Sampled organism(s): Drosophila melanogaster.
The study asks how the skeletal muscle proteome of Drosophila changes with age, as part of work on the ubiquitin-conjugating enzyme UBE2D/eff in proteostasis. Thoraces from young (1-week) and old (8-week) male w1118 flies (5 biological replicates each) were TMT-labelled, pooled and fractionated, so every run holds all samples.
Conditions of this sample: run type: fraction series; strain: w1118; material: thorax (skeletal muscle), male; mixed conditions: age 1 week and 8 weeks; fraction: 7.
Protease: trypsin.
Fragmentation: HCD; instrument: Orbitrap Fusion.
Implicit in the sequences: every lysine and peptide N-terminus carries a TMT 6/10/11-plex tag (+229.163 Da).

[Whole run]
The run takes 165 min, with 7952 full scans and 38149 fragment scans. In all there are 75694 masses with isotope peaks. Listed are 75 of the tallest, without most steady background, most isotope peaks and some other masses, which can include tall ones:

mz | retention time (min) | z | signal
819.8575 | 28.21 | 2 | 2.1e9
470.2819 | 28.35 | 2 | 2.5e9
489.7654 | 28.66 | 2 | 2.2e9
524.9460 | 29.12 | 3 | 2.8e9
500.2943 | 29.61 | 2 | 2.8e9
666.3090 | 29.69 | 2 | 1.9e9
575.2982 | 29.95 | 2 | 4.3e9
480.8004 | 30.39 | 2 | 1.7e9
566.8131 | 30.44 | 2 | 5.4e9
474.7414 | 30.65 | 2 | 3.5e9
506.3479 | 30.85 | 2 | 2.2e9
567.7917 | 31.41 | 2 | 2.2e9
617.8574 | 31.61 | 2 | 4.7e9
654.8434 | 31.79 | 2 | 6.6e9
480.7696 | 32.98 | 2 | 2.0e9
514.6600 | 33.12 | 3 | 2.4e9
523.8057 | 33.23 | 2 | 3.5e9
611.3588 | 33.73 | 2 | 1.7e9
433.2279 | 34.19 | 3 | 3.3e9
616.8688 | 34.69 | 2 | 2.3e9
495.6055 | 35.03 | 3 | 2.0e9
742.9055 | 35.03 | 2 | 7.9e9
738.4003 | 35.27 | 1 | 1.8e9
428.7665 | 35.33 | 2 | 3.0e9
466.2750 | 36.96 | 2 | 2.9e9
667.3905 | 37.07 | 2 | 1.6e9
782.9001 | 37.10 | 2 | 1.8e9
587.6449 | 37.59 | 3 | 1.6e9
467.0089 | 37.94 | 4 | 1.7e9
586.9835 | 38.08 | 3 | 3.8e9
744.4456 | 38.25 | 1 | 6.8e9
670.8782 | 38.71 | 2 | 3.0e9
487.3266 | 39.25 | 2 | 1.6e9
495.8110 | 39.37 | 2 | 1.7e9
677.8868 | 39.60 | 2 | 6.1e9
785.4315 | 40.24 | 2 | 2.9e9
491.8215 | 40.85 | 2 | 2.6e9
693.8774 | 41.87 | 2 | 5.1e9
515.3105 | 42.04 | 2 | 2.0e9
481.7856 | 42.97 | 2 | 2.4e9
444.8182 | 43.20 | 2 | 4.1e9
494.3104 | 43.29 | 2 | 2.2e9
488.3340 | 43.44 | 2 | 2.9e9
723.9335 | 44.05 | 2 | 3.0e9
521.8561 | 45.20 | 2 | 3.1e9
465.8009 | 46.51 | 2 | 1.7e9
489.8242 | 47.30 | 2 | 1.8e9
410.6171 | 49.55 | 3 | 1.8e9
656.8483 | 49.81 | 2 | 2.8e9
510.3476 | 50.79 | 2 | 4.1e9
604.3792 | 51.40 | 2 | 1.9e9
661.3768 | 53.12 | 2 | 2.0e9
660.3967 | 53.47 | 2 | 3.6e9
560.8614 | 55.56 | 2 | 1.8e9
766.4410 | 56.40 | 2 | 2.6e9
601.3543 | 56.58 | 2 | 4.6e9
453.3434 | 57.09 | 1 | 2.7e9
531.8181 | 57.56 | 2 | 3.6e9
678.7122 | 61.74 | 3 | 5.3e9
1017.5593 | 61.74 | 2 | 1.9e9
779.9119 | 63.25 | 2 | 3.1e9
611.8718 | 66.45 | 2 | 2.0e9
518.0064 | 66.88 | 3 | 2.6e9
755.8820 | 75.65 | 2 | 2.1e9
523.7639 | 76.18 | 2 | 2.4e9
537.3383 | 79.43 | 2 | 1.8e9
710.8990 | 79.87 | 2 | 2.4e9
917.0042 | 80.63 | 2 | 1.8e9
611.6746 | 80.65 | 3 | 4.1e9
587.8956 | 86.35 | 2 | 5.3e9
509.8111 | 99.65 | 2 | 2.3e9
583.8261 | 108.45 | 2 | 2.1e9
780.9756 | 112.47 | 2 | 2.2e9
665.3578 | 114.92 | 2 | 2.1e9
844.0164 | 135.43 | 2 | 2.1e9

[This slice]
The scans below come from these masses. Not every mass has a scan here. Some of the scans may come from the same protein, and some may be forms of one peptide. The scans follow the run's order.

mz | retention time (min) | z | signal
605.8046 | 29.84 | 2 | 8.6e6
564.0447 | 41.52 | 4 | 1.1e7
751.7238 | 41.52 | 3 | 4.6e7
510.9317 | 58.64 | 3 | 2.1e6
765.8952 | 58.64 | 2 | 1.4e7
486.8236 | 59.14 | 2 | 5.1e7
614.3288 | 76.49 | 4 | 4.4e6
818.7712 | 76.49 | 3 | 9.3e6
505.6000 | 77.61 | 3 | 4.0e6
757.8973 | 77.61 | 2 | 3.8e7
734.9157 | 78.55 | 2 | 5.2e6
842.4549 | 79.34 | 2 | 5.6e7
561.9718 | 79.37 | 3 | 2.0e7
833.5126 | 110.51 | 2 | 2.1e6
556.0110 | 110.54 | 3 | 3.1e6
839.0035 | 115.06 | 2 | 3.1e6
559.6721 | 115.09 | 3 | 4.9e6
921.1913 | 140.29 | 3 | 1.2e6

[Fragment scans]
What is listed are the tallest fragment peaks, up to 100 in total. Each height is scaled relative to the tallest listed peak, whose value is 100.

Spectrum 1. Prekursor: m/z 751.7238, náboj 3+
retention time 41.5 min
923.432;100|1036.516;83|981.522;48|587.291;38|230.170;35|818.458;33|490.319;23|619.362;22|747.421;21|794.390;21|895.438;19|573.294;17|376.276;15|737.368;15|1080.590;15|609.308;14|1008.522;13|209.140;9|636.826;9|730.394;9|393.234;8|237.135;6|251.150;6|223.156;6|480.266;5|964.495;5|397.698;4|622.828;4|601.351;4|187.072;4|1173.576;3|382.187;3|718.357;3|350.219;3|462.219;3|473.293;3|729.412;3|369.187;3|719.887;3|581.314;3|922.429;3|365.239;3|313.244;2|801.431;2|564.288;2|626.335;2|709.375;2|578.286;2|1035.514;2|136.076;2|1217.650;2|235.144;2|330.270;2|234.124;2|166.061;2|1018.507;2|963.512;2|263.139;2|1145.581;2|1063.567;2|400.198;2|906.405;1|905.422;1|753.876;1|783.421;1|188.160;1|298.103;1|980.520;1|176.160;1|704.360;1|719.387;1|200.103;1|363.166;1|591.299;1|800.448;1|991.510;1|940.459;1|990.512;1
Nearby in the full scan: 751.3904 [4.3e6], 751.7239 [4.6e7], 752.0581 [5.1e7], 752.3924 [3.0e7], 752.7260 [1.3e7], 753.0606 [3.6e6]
Candidates, best first: {"YSEQGELHVYAQENK": 0.99}
Source protein: Integrin beta-PS (mys, P11584)
Fragment ions: 136.08 [imm(Y)], 187.07 [internal GE], 200.10 [internal AQ], 209.14 [internal HV-CO], 223.16 [internal LH-CO], 230.17 [intact tag], 235.14 [internal VY-CO], 237.14 [internal HV], 251.15 [internal LH], 263.14 [internal VY], 350.22 [internal LHV], 363.17 [internal YAQ], 365.24 [a1], 376.28 [y1], 393.23 [b1], 400.20 [internal HVY], 473.29 [y2-NH3], 480.27 [b2], 490.32 [y2], 578.29 [b8-H2O^2], 581.31 [a3], 587.29 [b8^2], 591.30 [b3-H2O], 601.35 [y3-H2O], 609.31 [b3], 619.36 [y3], 636.83 [b9^2], 709.38 [a4], 718.36 [b10^2], 729.41 [y4-H2O], 730.39 [y10^2], 737.37 [b4], 747.42 [y4], 753.88 [b11^2], 794.39 [b5], 800.45 [y5-H2O], 801.43 [y5-NH3], 818.46 [y5], 895.44 [a6], 905.42 [b6-H2O], 906.41 [b6-NH3], 923.43 [b6], 963.51 [y6-H2O], 964.50 [y6-NH3], 981.52 [y6], 1008.52 [a7], 1018.51 [b7-H2O], 1036.52 [b7], 1063.57 [y7-NH3], 1080.59 [y7], 1145.58 [a8], 1173.58 [b8], 1217.65 [y8]

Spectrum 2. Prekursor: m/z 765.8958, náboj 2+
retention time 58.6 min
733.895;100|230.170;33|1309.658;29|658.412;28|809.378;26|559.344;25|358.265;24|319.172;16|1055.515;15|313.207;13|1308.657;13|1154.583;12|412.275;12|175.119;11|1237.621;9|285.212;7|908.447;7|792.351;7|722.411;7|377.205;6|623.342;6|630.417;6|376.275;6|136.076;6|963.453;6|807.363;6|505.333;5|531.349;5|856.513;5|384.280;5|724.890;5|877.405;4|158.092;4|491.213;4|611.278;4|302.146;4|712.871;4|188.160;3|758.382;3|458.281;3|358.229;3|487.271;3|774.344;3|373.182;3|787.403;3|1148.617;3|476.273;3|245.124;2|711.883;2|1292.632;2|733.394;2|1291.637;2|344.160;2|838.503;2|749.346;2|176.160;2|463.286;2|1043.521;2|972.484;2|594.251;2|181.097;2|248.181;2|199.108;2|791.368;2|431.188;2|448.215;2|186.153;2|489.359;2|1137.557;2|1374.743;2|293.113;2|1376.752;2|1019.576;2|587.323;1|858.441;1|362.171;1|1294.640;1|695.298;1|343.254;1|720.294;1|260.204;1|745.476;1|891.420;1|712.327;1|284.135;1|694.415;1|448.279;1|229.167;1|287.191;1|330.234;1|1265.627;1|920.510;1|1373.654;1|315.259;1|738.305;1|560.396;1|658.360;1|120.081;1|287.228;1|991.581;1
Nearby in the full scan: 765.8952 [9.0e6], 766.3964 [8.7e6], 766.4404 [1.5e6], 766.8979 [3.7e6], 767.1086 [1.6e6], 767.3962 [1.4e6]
Candidates, best first: {"M(ox)VFVPTYEGSR": 0.99}
Source protein: 5-formyltetrahydrofolate cyclo-ligase (CG34424-RA, H9XQB1)
Fragment ions: 120.08 [imm(F)], 136.08 [imm(Y)], 158.09 [y1-NH3], 175.12 [y1], 230.17 [intact tag], 245.12 [y2-NH3], 302.15 [y3-NH3], 319.17 [y3], 344.16 [internal PTY-H2O], 362.17 [internal PTY], 377.21 [b1], 412.28 [b2-CH4SO], 431.19 [y4-NH3], 448.22 [y4], 448.28 [a2], 476.27 [b2], 491.21 [internal PTYE], 559.34 [b3-CH4SO], 594.25 [y5-NH3], 611.28 [y5], 623.34 [b3], 658.41 [b4-CH4SO], 694.42 [a4], 695.30 [y6-NH3], 712.33 [y6], 722.41 [b4], 733.90 [parent-CH4SO^2], 791.37 [y7-H2O], 792.35 [y7-NH3], 809.38 [y7], 856.51 [b6-CH4SO], 891.42 [y8-NH3], 908.45 [y8], 920.51 [b6], 1019.58 [b7-CH4SO], 1055.52 [y9], 1137.56 [y10-NH3], 1148.62 [b8-CH4SO], 1154.58 [y10]
Another precursor seems to contribute: LDEAEANALK (2+, m/z 766.44): 376.28 [y1], 458.28 [b2], 489.36 [y2], 560.40 [y3], 587.32 [b3], 658.36 [b4], 745.48 [y5], 787.40 [b5], 858.44 [b6], 972.48 [b7], 1043.52 [b8]

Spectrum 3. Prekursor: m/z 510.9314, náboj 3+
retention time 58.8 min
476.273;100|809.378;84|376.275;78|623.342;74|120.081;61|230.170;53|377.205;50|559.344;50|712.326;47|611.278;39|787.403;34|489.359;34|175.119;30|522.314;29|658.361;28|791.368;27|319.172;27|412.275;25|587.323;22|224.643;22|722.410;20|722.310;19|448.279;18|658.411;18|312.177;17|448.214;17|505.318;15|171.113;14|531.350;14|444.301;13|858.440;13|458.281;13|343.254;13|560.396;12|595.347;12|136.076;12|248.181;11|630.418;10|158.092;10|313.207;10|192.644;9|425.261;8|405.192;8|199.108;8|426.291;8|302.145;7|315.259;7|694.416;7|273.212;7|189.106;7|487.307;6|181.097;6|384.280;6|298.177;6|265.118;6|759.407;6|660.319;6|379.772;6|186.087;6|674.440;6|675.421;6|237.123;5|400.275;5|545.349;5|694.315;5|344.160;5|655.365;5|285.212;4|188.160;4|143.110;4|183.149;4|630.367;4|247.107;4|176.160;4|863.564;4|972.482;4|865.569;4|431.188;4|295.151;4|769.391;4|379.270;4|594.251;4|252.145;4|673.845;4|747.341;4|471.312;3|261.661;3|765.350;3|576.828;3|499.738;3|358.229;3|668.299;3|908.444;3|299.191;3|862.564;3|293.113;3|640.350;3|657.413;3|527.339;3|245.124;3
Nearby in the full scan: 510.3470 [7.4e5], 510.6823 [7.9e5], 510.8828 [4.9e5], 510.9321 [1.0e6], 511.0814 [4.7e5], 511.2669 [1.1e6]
Same neutral mass as scan 2, at another charge and at about the same time. Shared peaks include that scan's b4, y1, y3, y4, y5, y6, y7 and y8.
Candidates, best first: {"M(ox)VFVPTYEGSR": 0.99}
Source protein: 5-formyltetrahydrofolate cyclo-ligase (CG34424-RA, H9XQB1)
Fragment ions: 120.08 [imm(F)], 136.08 [imm(Y)], 158.09 [y1-NH3], 171.11 [internal PT-CO], 175.12 [y1], 181.10 [internal PT-H2O], 199.11 [internal PT], 230.17 [intact tag], 237.12 [internal TY-CO], 245.12 [y2-NH3], 247.11 [internal TY-H2O], 265.12 [internal TY], 293.11 [internal YE], 298.18 [internal VPT], 302.15 [y3-NH3], 319.17 [y3], 377.21 [b1], 405.19 [y7^2], 412.28 [b2-CH4SO], 431.19 [y4-NH3], 448.21 [y4], 448.28 [a2], 476.27 [b2], 559.34 [b3-CH4SO], 594.25 [y5-NH3], 595.35 [a3], 611.28 [y5], 623.34 [b3], 658.41 [b4-CH4SO], 694.32 [y6-H2O], 694.42 [a4], 712.33 [y6], 722.41 [b4], 791.37 [y7-H2O], 809.38 [y7], 908.44 [y8]

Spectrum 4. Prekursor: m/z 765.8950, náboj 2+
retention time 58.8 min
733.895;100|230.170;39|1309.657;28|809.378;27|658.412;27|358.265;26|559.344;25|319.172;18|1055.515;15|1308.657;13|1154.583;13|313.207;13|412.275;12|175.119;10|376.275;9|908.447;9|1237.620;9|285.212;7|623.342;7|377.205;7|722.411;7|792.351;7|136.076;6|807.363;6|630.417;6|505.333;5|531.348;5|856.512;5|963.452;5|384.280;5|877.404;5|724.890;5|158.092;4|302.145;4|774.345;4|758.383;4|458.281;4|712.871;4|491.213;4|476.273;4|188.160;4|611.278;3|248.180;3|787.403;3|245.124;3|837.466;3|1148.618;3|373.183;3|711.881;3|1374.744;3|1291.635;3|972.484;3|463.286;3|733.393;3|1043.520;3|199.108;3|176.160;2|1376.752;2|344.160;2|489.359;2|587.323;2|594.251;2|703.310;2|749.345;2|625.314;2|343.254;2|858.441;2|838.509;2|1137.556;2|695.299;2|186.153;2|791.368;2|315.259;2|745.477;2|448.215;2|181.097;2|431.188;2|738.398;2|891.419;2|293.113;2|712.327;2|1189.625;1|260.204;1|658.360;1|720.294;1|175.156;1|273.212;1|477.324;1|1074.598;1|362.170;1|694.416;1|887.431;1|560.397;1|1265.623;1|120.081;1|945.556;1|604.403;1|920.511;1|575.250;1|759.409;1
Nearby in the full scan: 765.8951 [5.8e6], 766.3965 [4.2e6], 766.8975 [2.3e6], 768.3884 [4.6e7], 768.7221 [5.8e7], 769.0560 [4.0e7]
The same precursor as scan 2 and at about the same time. Shared peaks include scan 2's y3, y4, y5, y6, y7, y8, y9 and y10.
Candidates, best first: {"M(ox)VFVPTYEGSR": 0.99}
Source protein: 5-formyltetrahydrofolate cyclo-ligase (CG34424-RA, H9XQB1)
Fragment ions: 120.08 [imm(F)], 136.08 [imm(Y)], 158.09 [y1-NH3], 175.12 [y1], 230.17 [intact tag], 245.12 [y2-NH3], 302.15 [y3-NH3], 319.17 [y3], 344.16 [internal PTY-H2O], 362.17 [internal PTY], 377.21 [b1], 412.28 [b2-CH4SO], 431.19 [y4-NH3], 448.22 [y4], 476.27 [b2], 491.21 [internal PTYE], 559.34 [b3-CH4SO], 594.25 [y5-NH3], 611.28 [y5], 623.34 [b3], 658.41 [b4-CH4SO], 694.42 [a4], 695.30 [y6-NH3], 712.33 [y6], 722.41 [b4], 733.90 [parent-CH4SO^2], 791.37 [y7-H2O], 792.35 [y7-NH3], 809.38 [y7], 856.51 [b6-CH4SO], 891.42 [y8-NH3], 908.45 [y8], 920.51 [b6], 1055.52 [y9], 1137.56 [y10-NH3], 1148.62 [b8-CH4SO], 1154.58 [y10]

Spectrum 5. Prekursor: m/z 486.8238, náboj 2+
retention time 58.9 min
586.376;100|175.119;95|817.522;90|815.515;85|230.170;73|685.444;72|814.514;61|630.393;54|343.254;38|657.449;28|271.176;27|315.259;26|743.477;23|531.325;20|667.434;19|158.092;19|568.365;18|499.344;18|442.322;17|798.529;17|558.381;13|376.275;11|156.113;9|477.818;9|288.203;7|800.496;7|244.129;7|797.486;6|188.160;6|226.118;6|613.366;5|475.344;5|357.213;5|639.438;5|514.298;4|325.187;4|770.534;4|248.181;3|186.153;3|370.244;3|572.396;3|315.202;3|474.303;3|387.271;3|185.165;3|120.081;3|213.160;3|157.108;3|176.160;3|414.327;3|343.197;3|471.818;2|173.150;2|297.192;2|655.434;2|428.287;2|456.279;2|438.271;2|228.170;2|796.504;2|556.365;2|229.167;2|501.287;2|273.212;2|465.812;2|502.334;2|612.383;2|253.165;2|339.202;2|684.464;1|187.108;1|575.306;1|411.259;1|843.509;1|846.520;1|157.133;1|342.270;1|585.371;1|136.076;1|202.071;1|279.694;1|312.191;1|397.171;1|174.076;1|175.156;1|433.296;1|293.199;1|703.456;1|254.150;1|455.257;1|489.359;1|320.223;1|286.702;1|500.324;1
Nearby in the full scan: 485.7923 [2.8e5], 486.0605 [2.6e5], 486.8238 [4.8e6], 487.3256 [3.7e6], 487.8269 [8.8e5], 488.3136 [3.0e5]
Candidates, best first: {"IVGSVLR": 0.90}
Source protein: Terribly reduced optic lobes, isoform BD (trol, A0ACD4DAU3)
Fragment ions: 157.11 [y1-H2O], 158.09 [y1-NH3], 175.12 [y1], 185.17 [internal VL-CO], 187.11 [internal SV], 213.16 [internal VL], 226.12 [internal VGS-H2O], 230.17 [intact tag], 244.13 [internal VGS], 271.18 [y2-NH3], 288.20 [y2], 315.26 [a1], 343.20 [internal VGSV], 343.25 [b1], 357.21 [internal GSVL], 370.24 [y3-NH3], 387.27 [y3], 414.33 [a2], 442.32 [b2], 474.30 [y4], 477.82 [parent-H2O^2], 499.34 [b3], 514.30 [y5-NH3], 531.33 [y5], 558.38 [a4], 568.37 [b4-H2O], 586.38 [b4], 612.38 [y6-H2O], 613.37 [y6-NH3], 630.39 [y6], 657.45 [a5], 667.43 [b5-H2O], 685.44 [b5], 770.53 [a6], 798.53 [b6]

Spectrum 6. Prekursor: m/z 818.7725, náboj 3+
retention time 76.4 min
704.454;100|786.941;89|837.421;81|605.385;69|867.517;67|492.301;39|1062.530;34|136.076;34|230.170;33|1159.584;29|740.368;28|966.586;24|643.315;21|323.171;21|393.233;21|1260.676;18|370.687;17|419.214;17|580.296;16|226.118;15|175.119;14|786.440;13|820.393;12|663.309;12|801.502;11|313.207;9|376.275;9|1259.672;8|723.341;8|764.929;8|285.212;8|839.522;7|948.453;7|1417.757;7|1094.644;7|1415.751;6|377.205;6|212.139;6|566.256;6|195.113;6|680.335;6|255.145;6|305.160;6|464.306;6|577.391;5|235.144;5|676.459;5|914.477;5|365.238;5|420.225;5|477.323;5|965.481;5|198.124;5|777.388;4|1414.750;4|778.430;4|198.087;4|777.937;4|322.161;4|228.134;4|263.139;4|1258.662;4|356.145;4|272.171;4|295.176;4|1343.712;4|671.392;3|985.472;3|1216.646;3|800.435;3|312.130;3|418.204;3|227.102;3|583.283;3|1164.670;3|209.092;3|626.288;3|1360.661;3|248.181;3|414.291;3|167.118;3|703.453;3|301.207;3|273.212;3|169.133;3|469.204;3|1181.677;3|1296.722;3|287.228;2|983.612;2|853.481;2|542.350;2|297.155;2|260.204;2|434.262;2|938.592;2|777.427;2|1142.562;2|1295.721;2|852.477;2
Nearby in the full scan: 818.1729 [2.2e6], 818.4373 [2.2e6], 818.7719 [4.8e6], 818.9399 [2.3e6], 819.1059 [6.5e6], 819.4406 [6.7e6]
Candidates, best first: {"YVIVYVQSNPPQPPPQQDR": 0.99}
Source protein: Terribly reduced optic lobes, isoform BD (trol, A0ACD4DAU3)
Fragment ions: 136.08 [imm(Y)], 167.12 [internal PP-CO], 175.12 [y1], 195.11 [internal PP], 198.12 [internal PQ-CO], 226.12 [internal PQ], 228.13 [internal VQ], 230.17 [intact tag], 235.14 [internal VY-CO], 263.14 [internal VY], 322.16 [y5^2], 323.17 [internal PPQ], 365.24 [a1], 370.69 [y6^2], 393.23 [b1], 418.20 [y3], 419.21 [y7^2], 420.23 [internal PPQP], 464.31 [a2], 469.20 [internal PQQD], 492.30 [b2], 566.26 [internal PPQQD], 577.39 [a3], 580.30 [y10^2], 605.39 [b3], 626.29 [y5-NH3], 643.32 [y5], 663.31 [internal PPPQQD], 676.46 [a4], 704.45 [b4], 723.34 [y6-NH3], 740.37 [y6], 820.39 [y7-NH3], 837.42 [y7], 839.52 [a5], 867.52 [b5], 938.59 [a6], 948.45 [y8-NH3], 965.48 [y8], 966.59 [b6], 1062.53 [y9], 1094.64 [b7], 1142.56 [y10-NH3], 1159.58 [y10], 1181.68 [b8], 1295.72 [b9], 1296.72 [b9 M+1], 1360.66 [y12]

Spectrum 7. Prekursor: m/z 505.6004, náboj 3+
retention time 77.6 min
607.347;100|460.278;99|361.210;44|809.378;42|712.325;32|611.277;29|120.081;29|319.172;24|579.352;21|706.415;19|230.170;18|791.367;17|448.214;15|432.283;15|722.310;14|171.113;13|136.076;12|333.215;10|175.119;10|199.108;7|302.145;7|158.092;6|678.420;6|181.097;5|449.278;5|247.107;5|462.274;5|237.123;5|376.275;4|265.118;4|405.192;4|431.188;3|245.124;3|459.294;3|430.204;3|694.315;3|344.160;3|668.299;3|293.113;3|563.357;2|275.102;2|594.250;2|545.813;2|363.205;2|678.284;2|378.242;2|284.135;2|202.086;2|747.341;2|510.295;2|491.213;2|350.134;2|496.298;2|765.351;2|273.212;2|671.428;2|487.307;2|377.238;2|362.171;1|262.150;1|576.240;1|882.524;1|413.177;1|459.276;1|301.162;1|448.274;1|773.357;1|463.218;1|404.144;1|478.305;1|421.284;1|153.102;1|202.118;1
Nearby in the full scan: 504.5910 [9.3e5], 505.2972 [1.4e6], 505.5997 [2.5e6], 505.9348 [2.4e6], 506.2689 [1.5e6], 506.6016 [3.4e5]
Relative to scan 3, the neutral mass is about 15.99 Da lighter. Shared peaks include that scan's y1, y3, y4, y5, y6, y7 and y7^2. Shifted by that mass: scan 3's b1 to 361.21, b2 to 460.28, b3 to 607.35, b4 to 706.42.
Candidates, best first: {"MVFVPTYEGSR": 0.99}
Source protein: 5-formyltetrahydrofolate cyclo-ligase (CG34424-RA, H9XQB1)
Fragment ions: 120.08 [imm(F)], 136.08 [imm(Y)], 158.09 [y1-NH3], 171.11 [internal PT-CO], 175.12 [y1], 181.10 [internal PT-H2O], 199.11 [internal PT], 230.17 [intact tag], 237.12 [internal TY-CO], 245.12 [y2-NH3], 247.11 [internal TY-H2O], 262.15 [y2], 265.12 [internal TY], 275.10 [internal YE-H2O], 293.11 [internal YE], 301.16 [y3-H2O], 302.15 [y3-NH3], 319.17 [y3], 333.22 [a1], 344.16 [internal PTY-H2O], 350.13 [internal YEG], 361.21 [b1], 362.17 [internal PTY], 405.19 [y7^2], 430.20 [y4-H2O], 431.19 [y4-NH3], 432.28 [a2], 448.21 [y4], 460.28 [b2], 491.21 [internal PTYE], 579.35 [a3], 594.25 [y5-NH3], 607.35 [b3], 611.28 [y5], 678.42 [a4], 694.32 [y6-H2O], 706.42 [b4], 712.33 [y6], 791.37 [y7-H2O], 809.38 [y7]

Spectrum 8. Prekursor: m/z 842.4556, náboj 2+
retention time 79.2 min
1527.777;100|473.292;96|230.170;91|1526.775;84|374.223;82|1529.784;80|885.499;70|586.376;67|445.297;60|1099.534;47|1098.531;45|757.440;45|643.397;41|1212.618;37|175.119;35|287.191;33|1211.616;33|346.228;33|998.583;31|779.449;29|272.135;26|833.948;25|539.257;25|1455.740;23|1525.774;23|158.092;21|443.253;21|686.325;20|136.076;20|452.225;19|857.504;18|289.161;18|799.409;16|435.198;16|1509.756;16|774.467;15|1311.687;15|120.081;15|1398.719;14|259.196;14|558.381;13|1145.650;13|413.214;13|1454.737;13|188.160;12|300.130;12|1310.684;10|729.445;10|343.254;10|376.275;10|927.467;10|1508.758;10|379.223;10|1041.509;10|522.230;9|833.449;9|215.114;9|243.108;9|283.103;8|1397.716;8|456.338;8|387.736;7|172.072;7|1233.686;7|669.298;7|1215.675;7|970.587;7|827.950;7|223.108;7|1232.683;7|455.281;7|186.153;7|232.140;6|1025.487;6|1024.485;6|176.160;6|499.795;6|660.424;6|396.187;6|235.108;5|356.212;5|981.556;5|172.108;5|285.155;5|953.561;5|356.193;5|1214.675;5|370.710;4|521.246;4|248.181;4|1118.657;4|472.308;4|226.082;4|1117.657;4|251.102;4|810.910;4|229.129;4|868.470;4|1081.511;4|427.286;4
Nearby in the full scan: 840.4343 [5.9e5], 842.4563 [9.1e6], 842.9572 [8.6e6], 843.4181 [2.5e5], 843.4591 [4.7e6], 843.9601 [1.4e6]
Candidates, best first: {"GSVLGNQLFSYGGR": 0.99}
Source protein: Terribly reduced optic lobes, isoform BD (trol, A0ACD4DAU3)
Fragment ions: 120.08 [imm(F)], 136.08 [imm(Y)], 158.09 [y1-NH3], 172.07 [internal GN], 175.12 [y1], 215.11 [y2-NH3], 223.11 [internal SY-CO], 230.17 [intact tag], 232.14 [y2], 235.11 [internal FS], 243.11 [internal NQ], 251.10 [internal SY], 259.20 [a1], 272.14 [y3-NH3], 285.16 [internal LGN], 287.19 [b1], 289.16 [y3], 300.13 [internal GNQ], 346.23 [a2], 356.19 [internal NQL], 356.21 [b2-H2O], 374.22 [b2], 413.21 [internal LGNQ], 435.20 [y4-NH3], 445.30 [a3], 452.23 [y4], 455.28 [b3-H2O], 473.29 [b3], 521.25 [y5-H2O], 522.23 [y5-NH3], 539.26 [y5], 558.38 [a4], 586.38 [b4], 643.40 [b5], 669.30 [y6-NH3], 686.33 [y6], 729.45 [a6], 757.44 [b6], 799.41 [y7], 833.45 [parent-H2O^2], 833.95 [parent-NH3^2], 857.50 [a7], 868.47 [b7-NH3], 885.50 [b7], 927.47 [y8], 970.59 [a8], 981.56 [b8-NH3], 998.58 [b8], 1024.49 [y9-NH3], 1025.49 [y9-NH3 M+1], 1041.51 [y9], 1081.51 [y10-NH3], 1098.53 [y10], 1099.53 [y10 M+1], 1117.66 [a9], 1118.66 [a9 M+1], 1145.65 [b9], 1211.62 [y11], 1212.62 [y11 M+1], 1214.68 [b10-H2O], 1232.68 [b10], 1233.69 [b10 M+1], 1310.68 [y12], 1311.69 [y12 M+1], 1397.72 [y13]

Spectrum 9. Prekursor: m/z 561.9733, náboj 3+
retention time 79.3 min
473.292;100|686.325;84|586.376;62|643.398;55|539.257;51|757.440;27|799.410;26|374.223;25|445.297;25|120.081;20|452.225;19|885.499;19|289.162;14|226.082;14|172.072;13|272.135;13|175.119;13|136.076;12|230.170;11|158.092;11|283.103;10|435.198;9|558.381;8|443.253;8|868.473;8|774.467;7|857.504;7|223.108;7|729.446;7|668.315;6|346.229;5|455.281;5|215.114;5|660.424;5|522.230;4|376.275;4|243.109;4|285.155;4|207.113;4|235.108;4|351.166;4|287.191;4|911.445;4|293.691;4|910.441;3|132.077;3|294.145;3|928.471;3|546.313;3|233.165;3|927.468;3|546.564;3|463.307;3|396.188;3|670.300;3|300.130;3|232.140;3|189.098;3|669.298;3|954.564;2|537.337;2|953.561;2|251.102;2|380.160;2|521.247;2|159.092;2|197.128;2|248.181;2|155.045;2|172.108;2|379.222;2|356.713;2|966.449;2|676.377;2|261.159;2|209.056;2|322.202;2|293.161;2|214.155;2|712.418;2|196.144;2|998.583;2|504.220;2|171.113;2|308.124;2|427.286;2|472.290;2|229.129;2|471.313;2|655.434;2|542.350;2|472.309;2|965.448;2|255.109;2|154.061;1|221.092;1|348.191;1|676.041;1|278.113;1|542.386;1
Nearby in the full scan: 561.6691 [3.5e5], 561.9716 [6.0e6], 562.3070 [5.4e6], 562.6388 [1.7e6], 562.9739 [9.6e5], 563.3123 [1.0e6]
The same neutral mass as scan 8, at another charge and at about the same time. Shared peaks include scan 8's y1, y2, y3, y4, y5, y6, y7 and y8.
Candidates, best first: {"GSVLGNQLFSYGGR": 0.99}
Source protein: Terribly reduced optic lobes, isoform BD (trol, A0ACD4DAU3)
Fragment ions: 120.08 [imm(F)], 136.08 [imm(Y)], 158.09 [y1-NH3], 171.11 [internal LG], 172.07 [internal GN], 175.12 [y1], 207.11 [internal FS-CO], 215.11 [y2-NH3], 221.09 [internal YG], 223.11 [internal SY-CO], 230.17 [intact tag], 232.14 [y2], 233.17 [internal LF-CO], 235.11 [internal FS], 243.11 [internal NQ], 251.10 [internal SY], 261.16 [internal LF], 272.14 [y3-NH3], 278.11 [internal YGG], 285.16 [internal LGN], 287.19 [b1], 289.16 [y3], 300.13 [internal GNQ], 308.12 [internal SYG], 346.23 [a2], 348.19 [internal LFS], 374.22 [b2], 435.20 [y4-NH3], 445.30 [a3], 452.23 [y4], 455.28 [b3-H2O], 473.29 [b3], 521.25 [y5-H2O], 522.23 [y5-NH3], 539.26 [y5], 558.38 [a4], 586.38 [b4], 643.40 [b5], 668.32 [y6-H2O], 669.30 [y6-NH3], 686.33 [y6], 729.45 [a6], 757.44 [b6], 799.41 [y7], 857.50 [a7], 868.47 [b7-NH3], 885.50 [b7], 910.44 [y8-NH3], 911.45 [y8-NH3 M+1], 927.47 [y8], 928.47 [y8 M+1], 998.58 [b8]

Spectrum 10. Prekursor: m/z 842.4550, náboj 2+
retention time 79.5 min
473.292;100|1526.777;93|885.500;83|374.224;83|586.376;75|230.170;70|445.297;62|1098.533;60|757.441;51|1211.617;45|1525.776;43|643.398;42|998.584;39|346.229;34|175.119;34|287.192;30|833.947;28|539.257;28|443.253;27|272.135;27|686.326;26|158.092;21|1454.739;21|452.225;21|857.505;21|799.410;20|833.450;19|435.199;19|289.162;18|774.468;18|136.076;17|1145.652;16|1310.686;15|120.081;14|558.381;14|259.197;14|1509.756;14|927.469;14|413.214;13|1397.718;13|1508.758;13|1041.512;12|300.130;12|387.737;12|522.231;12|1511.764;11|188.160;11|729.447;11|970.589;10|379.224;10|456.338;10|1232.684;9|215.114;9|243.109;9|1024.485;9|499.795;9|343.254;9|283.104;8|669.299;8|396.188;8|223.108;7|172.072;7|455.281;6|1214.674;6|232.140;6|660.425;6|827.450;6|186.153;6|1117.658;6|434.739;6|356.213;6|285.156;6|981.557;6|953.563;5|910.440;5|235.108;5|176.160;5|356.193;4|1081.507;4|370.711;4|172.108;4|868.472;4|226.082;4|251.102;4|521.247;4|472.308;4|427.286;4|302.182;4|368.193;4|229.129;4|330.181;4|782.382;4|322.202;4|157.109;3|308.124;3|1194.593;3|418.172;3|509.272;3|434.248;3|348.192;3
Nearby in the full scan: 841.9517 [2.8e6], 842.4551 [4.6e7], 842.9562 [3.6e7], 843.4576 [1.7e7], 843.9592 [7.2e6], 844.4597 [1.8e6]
Same precursor as scan 8 and at about the same time. The peaks in common include scan 8's y6, y7, y8, y9, y10, y11, y12 and y13.
Candidates, best first: {"GSVLGNQLFSYGGR": 0.99}
Source protein: Terribly reduced optic lobes, isoform BD (trol, A0ACD4DAU3)
Fragment ions: 120.08 [imm(F)], 136.08 [imm(Y)], 157.11 [y1-H2O], 158.09 [y1-NH3], 172.07 [internal GN], 175.12 [y1], 215.11 [y2-NH3], 223.11 [internal SY-CO], 230.17 [intact tag], 232.14 [y2], 235.11 [internal FS], 243.11 [internal NQ], 251.10 [internal SY], 259.20 [a1], 272.14 [y3-NH3], 285.16 [internal LGN], 287.19 [b1], 289.16 [y3], 300.13 [internal GNQ], 308.12 [internal SYG], 330.18 [internal LFS-H2O], 346.23 [a2], 348.19 [internal LFS], 356.19 [internal NQL], 356.21 [b2-H2O], 374.22 [b2], 413.21 [internal LGNQ], 435.20 [y4-NH3], 445.30 [a3], 452.23 [y4], 455.28 [b3-H2O], 473.29 [b3], 521.25 [y5-H2O], 522.23 [y5-NH3], 539.26 [y5], 558.38 [a4], 586.38 [b4], 643.40 [b5], 669.30 [y6-NH3], 686.33 [y6], 729.45 [a6], 757.44 [b6], 782.38 [y7-NH3], 799.41 [y7], 833.45 [parent-H2O^2], 833.95 [parent-NH3^2], 857.51 [a7], 868.47 [b7-NH3], 885.50 [b7], 910.44 [y8-NH3], 927.47 [y8], 970.59 [a8], 981.56 [b8-NH3], 998.58 [b8], 1024.49 [y9-NH3], 1041.51 [y9], 1081.51 [y10-NH3], 1098.53 [y10], 1117.66 [a9], 1145.65 [b9], 1194.59 [y11-NH3], 1211.62 [y11], 1214.67 [b10-H2O], 1232.68 [b10], 1310.69 [y12], 1397.72 [y13]

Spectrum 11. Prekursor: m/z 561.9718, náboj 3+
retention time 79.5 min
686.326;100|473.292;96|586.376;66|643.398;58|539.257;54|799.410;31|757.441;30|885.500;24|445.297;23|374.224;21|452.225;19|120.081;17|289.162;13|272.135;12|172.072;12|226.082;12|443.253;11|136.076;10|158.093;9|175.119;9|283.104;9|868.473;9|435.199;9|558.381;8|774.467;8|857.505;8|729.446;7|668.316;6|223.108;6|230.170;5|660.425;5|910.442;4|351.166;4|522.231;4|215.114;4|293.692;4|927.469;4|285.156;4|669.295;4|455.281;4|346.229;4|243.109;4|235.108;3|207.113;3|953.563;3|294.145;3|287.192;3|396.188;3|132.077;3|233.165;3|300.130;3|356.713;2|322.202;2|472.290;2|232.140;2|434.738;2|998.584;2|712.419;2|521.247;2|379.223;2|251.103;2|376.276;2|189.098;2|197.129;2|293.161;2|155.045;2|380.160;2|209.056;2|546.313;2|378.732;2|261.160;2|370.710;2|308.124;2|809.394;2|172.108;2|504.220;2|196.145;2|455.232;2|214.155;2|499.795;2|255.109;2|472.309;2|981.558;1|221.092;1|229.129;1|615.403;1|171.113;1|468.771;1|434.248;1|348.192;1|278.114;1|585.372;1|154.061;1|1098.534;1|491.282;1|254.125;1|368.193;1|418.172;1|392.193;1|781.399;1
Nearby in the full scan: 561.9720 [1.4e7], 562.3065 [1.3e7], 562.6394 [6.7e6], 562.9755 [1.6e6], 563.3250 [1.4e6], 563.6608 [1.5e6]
The same neutral mass as scan 10, in a different charge state and at about the same time. The peaks in common include scan 10's y2, y3, y4, y5, y6, y7, y8 and y10.
Candidates, best first: {"GSVLGNQLFSYGGR": 0.99}
Source protein: Terribly reduced optic lobes, isoform BD (trol, A0ACD4DAU3)
Fragment ions: 120.08 [imm(F)], 136.08 [imm(Y)], 158.09 [y1-NH3], 171.11 [internal LG], 172.07 [internal GN], 175.12 [y1], 207.11 [internal FS-CO], 215.11 [y2-NH3], 221.09 [internal YG], 223.11 [internal SY-CO], 230.17 [intact tag], 232.14 [y2], 233.17 [internal LF-CO], 235.11 [internal FS], 243.11 [internal NQ], 251.10 [internal SY], 261.16 [internal LF], 272.14 [y3-NH3], 278.11 [internal YGG], 285.16 [internal LGN], 287.19 [b1], 289.16 [y3], 300.13 [internal GNQ], 308.12 [internal SYG], 346.23 [a2], 348.19 [internal LFS], 374.22 [b2], 435.20 [y4-NH3], 445.30 [a3], 452.23 [y4], 455.23 [y8-H2O^2], 455.28 [b3-H2O], 473.29 [b3], 521.25 [y5-H2O], 522.23 [y5-NH3], 539.26 [y5], 558.38 [a4], 586.38 [b4], 615.40 [a5], 643.40 [b5], 668.32 [y6-H2O], 669.30 [y6-NH3], 686.33 [y6], 729.45 [a6], 757.44 [b6], 781.40 [y7-H2O], 799.41 [y7], 857.51 [a7], 868.47 [b7-NH3], 885.50 [b7], 910.44 [y8-NH3], 927.47 [y8], 981.56 [b8-NH3], 998.58 [b8], 1098.53 [y10]

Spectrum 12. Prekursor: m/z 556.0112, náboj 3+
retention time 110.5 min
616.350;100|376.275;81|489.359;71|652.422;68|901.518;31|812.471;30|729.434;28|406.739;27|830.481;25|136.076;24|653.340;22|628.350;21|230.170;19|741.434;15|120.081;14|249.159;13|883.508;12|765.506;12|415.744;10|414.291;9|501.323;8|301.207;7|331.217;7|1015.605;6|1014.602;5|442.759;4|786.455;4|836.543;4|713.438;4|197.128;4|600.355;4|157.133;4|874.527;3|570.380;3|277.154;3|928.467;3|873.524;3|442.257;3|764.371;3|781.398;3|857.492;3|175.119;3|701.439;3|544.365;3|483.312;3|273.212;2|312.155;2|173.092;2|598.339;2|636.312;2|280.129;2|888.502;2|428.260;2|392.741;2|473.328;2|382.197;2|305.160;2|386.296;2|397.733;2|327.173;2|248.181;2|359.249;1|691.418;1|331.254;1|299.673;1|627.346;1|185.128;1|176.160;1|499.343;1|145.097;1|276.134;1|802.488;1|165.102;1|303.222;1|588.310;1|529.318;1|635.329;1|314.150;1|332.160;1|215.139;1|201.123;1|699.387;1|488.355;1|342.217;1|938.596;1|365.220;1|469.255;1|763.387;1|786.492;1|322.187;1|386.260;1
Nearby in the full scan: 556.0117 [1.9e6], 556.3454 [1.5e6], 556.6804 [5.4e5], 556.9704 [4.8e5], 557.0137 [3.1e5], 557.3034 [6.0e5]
Candidates, best first: {"ALSDITAIYIK": 0.99}
Source protein: Terribly reduced optic lobes, isoform BD (trol, A0ACD4DAU3)
Fragment ions: 136.08 [imm(Y)], 145.10 [internal TA-CO], 157.13 [internal AI-CO], 173.09 [internal TA], 185.13 [internal AI], 197.13 [internal IT-H2O], 201.12 [internal LS], 215.14 [internal IT], 230.17 [intact tag], 249.16 [internal IY-CO], 273.21 [a1], 277.15 [internal IY], 301.21 [b1], 359.25 [y1-NH3], 376.28 [y1], 386.30 [a2], 414.29 [b2], 473.33 [a3], 483.31 [b3-H2O], 489.36 [y2], 501.32 [b3], 598.34 [b4-H2O], 616.35 [b4], 652.42 [y3], 701.44 [a5], 729.43 [b5], 765.51 [y4], 802.49 [a6], 812.47 [b6-H2O], 830.48 [b6], 836.54 [y5], 873.52 [a7], 874.53 [a7 M+1], 883.51 [b7-H2O], 901.52 [b7], 1014.60 [b8], 1015.61 [b8 M+1]

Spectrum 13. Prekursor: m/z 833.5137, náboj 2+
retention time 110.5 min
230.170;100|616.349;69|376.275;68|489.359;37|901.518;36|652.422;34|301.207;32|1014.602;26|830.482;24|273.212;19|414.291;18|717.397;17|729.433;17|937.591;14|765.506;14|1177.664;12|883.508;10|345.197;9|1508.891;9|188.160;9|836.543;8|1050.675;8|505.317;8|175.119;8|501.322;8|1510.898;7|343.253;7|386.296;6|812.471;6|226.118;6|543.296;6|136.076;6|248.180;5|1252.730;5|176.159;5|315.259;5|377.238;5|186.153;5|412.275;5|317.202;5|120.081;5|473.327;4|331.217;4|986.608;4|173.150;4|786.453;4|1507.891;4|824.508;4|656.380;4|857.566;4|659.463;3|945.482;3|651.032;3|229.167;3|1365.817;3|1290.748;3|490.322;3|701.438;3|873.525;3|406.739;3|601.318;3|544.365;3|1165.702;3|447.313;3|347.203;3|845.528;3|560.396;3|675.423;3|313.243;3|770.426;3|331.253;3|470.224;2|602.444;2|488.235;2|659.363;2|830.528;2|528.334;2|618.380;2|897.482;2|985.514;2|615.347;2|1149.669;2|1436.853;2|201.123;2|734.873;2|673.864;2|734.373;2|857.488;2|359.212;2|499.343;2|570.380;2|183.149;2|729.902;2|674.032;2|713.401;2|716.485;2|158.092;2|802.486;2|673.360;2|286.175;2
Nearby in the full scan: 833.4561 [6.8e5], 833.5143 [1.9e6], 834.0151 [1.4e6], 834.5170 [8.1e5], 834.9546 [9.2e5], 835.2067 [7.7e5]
The same neutral mass as scan 12, at another charge and at about the same time. Shared peaks include that scan's b6, b7, b8, y1, y2, y3, y4 and y5.
Candidates, best first: {"ALSDITAIYIK": 0.99}
Source protein: Terribly reduced optic lobes, isoform BD (trol, A0ACD4DAU3)
Fragment ions: 136.08 [imm(Y)], 201.12 [internal LS], 230.17 [intact tag], 273.21 [a1], 286.18 [internal ITA], 301.21 [b1], 376.28 [y1], 386.30 [a2], 414.29 [b2], 473.33 [a3], 489.36 [y2], 501.32 [b3], 616.35 [b4], 652.42 [y3], 701.44 [a5], 729.43 [b5], 765.51 [y4], 802.49 [a6], 812.47 [b6-H2O], 824.51 [parent-H2O^2], 830.48 [b6], 836.54 [y5], 873.53 [a7], 883.51 [b7-H2O], 901.52 [b7], 937.59 [y6], 986.61 [a8], 1014.60 [b8], 1050.68 [y7], 1149.67 [a9], 1165.70 [y8], 1177.66 [b9], 1252.73 [y9], 1290.75 [b10], 1365.82 [y10]

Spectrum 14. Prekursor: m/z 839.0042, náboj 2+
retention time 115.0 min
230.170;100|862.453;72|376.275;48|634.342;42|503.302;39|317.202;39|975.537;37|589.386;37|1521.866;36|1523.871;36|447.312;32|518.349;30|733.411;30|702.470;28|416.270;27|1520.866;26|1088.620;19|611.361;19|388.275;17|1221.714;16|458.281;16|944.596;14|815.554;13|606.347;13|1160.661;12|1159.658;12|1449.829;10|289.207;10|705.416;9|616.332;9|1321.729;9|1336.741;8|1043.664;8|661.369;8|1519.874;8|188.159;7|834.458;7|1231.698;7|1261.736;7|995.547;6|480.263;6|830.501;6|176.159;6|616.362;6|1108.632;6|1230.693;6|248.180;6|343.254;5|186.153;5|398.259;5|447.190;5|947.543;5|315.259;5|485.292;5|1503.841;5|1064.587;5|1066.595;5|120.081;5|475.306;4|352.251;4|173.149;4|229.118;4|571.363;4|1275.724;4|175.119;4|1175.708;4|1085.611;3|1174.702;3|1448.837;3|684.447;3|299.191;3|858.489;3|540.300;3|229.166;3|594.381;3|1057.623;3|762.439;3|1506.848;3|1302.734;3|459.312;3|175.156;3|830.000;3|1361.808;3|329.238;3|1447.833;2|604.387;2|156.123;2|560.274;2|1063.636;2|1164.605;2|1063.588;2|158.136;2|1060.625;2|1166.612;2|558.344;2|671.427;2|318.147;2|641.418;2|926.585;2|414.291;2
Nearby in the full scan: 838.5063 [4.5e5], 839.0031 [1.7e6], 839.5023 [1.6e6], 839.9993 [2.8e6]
Candidates, best first: {"SVSMVEIIAAAK": 0.99}
Source protein: Multidrug resistance protein homolog 65 (Mdr65, Q00748)
Fragment ions: 229.12 [internal VE], 230.17 [intact tag], 289.21 [a1], 317.20 [b1], 318.15 [internal VSM], 376.28 [y1], 388.28 [a2], 398.26 [b2-H2O], 416.27 [b2], 447.19 [internal SMVE], 447.31 [y2], 475.31 [a3], 485.29 [b3-H2O], 503.30 [b3], 518.35 [y3], 589.39 [y4], 606.35 [a4], 616.33 [b4-H2O], 634.34 [b4], 702.47 [y5], 705.42 [a5], 733.41 [b5], 815.55 [y6], 830.00 [parent-H2O^2], 834.46 [a6], 862.45 [b6], 926.59 [y7-H2O], 944.60 [y7], 947.54 [a7], 975.54 [b7], 1043.66 [y8], 1060.63 [a8], 1088.62 [b8], 1159.66 [b9], 1160.66 [b9 M+1], 1174.70 [y9], 1175.71 [y9 M+1], 1230.69 [b10], 1231.70 [b10 M+1], 1261.74 [y10]

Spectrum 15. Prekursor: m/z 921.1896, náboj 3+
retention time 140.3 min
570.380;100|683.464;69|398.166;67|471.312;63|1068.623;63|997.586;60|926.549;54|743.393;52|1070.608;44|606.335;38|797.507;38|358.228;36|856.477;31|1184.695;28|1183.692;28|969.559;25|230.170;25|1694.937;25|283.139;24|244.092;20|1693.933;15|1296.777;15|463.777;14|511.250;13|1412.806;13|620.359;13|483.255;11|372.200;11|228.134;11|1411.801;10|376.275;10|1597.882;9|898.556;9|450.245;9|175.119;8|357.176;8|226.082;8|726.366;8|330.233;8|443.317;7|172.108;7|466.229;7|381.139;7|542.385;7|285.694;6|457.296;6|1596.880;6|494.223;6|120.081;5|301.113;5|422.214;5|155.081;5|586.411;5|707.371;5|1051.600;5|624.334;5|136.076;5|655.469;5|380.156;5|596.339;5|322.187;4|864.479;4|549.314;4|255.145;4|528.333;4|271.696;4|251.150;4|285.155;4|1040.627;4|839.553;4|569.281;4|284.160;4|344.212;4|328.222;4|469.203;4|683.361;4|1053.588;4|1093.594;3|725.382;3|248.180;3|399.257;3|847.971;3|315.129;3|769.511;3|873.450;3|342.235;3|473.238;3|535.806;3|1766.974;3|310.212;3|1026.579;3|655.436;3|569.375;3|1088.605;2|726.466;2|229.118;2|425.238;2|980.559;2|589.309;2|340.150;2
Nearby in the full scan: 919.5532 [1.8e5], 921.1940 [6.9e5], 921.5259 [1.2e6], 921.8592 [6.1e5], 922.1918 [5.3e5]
Candidates, best first: {"QIVINEAAPGQDLLTLLHGVQFR": 0.99}
Source protein: Terribly reduced optic lobes, isoform BD (trol, A0ACD4DAU3)
Fragment ions: 120.08 [imm(F)], 155.08 [internal PG], 175.12 [y1], 226.08 [internal NE-H2O], 228.13 [internal IN], 229.12 [internal DL], 230.17 [intact tag], 244.09 [internal NE], 251.15 [internal LH], 283.14 [internal PGQ], 285.16 [internal GVQ], 301.11 [internal GQD], 310.21 [internal LLT-H2O], 315.13 [internal NEA], 322.19 [y2], 328.22 [internal LLT], 330.23 [a1], 357.18 [internal INE], 358.23 [b1], 372.20 [y6^2], 398.17 [internal PGQD], 422.21 [internal HGVQ], 443.32 [a2], 450.25 [y3], 471.31 [b2], 511.25 [internal PGQDL], 535.81 [y9^2], 542.39 [a3], 549.31 [y4], 570.38 [b3], 589.31 [y5-NH3], 606.34 [y5], 624.33 [internal PGQDLL], 655.47 [a4], 683.46 [b4], 726.37 [y6-NH3], 743.39 [y6], 769.51 [a5], 797.51 [b5], 856.48 [y7], 898.56 [a6], 926.55 [b6], 969.56 [y8], 980.56 [b7-NH3], 997.59 [b7], 1040.63 [a8], 1051.60 [b8-NH3], 1053.59 [y9-NH3], 1068.62 [b8], 1070.61 [y9], 1183.69 [y10], 1184.70 [y10 M+1], 1296.78 [y11], 1411.80 [y12], 1412.81 [y12 M+1], 1596.88 [y14], 1597.88 [y14 M+1], 1693.93 [y15], 1694.94 [y15 M+1]

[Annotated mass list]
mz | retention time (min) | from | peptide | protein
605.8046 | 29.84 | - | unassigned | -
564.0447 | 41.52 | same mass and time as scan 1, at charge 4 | YSEQGELHVYAQENK | mys
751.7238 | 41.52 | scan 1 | YSEQGELHVYAQENK | mys
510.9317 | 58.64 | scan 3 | M(ox)VFVPTYEGSR | 5-formyltetrahydrofolate cyclo-ligase (H9XQB1)
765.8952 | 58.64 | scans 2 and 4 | M(ox)VFVPTYEGSR | 5-formyltetrahydrofolate cyclo-ligase (H9XQB1)
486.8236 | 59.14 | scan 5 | IVGSVLR | trol
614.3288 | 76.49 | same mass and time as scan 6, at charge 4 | YVIVYVQSNPPQPPPQQDR | trol
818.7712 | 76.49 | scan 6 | YVIVYVQSNPPQPPPQQDR | trol
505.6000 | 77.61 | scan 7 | MVFVPTYEGSR | 5-formyltetrahydrofolate cyclo-ligase (H9XQB1)
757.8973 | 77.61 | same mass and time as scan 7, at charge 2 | MVFVPTYEGSR | 5-formyltetrahydrofolate cyclo-ligase (H9XQB1)
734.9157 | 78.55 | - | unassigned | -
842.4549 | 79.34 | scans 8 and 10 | GSVLGNQLFSYGGR | trol
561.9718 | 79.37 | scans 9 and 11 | GSVLGNQLFSYGGR | trol
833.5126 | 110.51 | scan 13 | ALSDITAIYIK | trol
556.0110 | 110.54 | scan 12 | ALSDITAIYIK | trol
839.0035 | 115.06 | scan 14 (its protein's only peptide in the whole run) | SVSMVEIIAAAK | Mdr65 (rests on one peptide)
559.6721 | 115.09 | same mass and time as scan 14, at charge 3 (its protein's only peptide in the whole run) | SVSMVEIIAAAK | Mdr65 (rests on one peptide)
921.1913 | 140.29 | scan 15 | QIVINEAAPGQDLLTLLHGVQFR | trol

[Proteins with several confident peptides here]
- Scans 5, 6, 8, 9, 10, 11, 12, 13 and 15: 5 peptides of Terribly reduced optic lobes, isoform BD (trol, A0ACD4DAU3). These scans cover residues 1713-1735, 2205-2215, 2470-2483, 2869-2887 and 3420-3426 of its 4489 residues.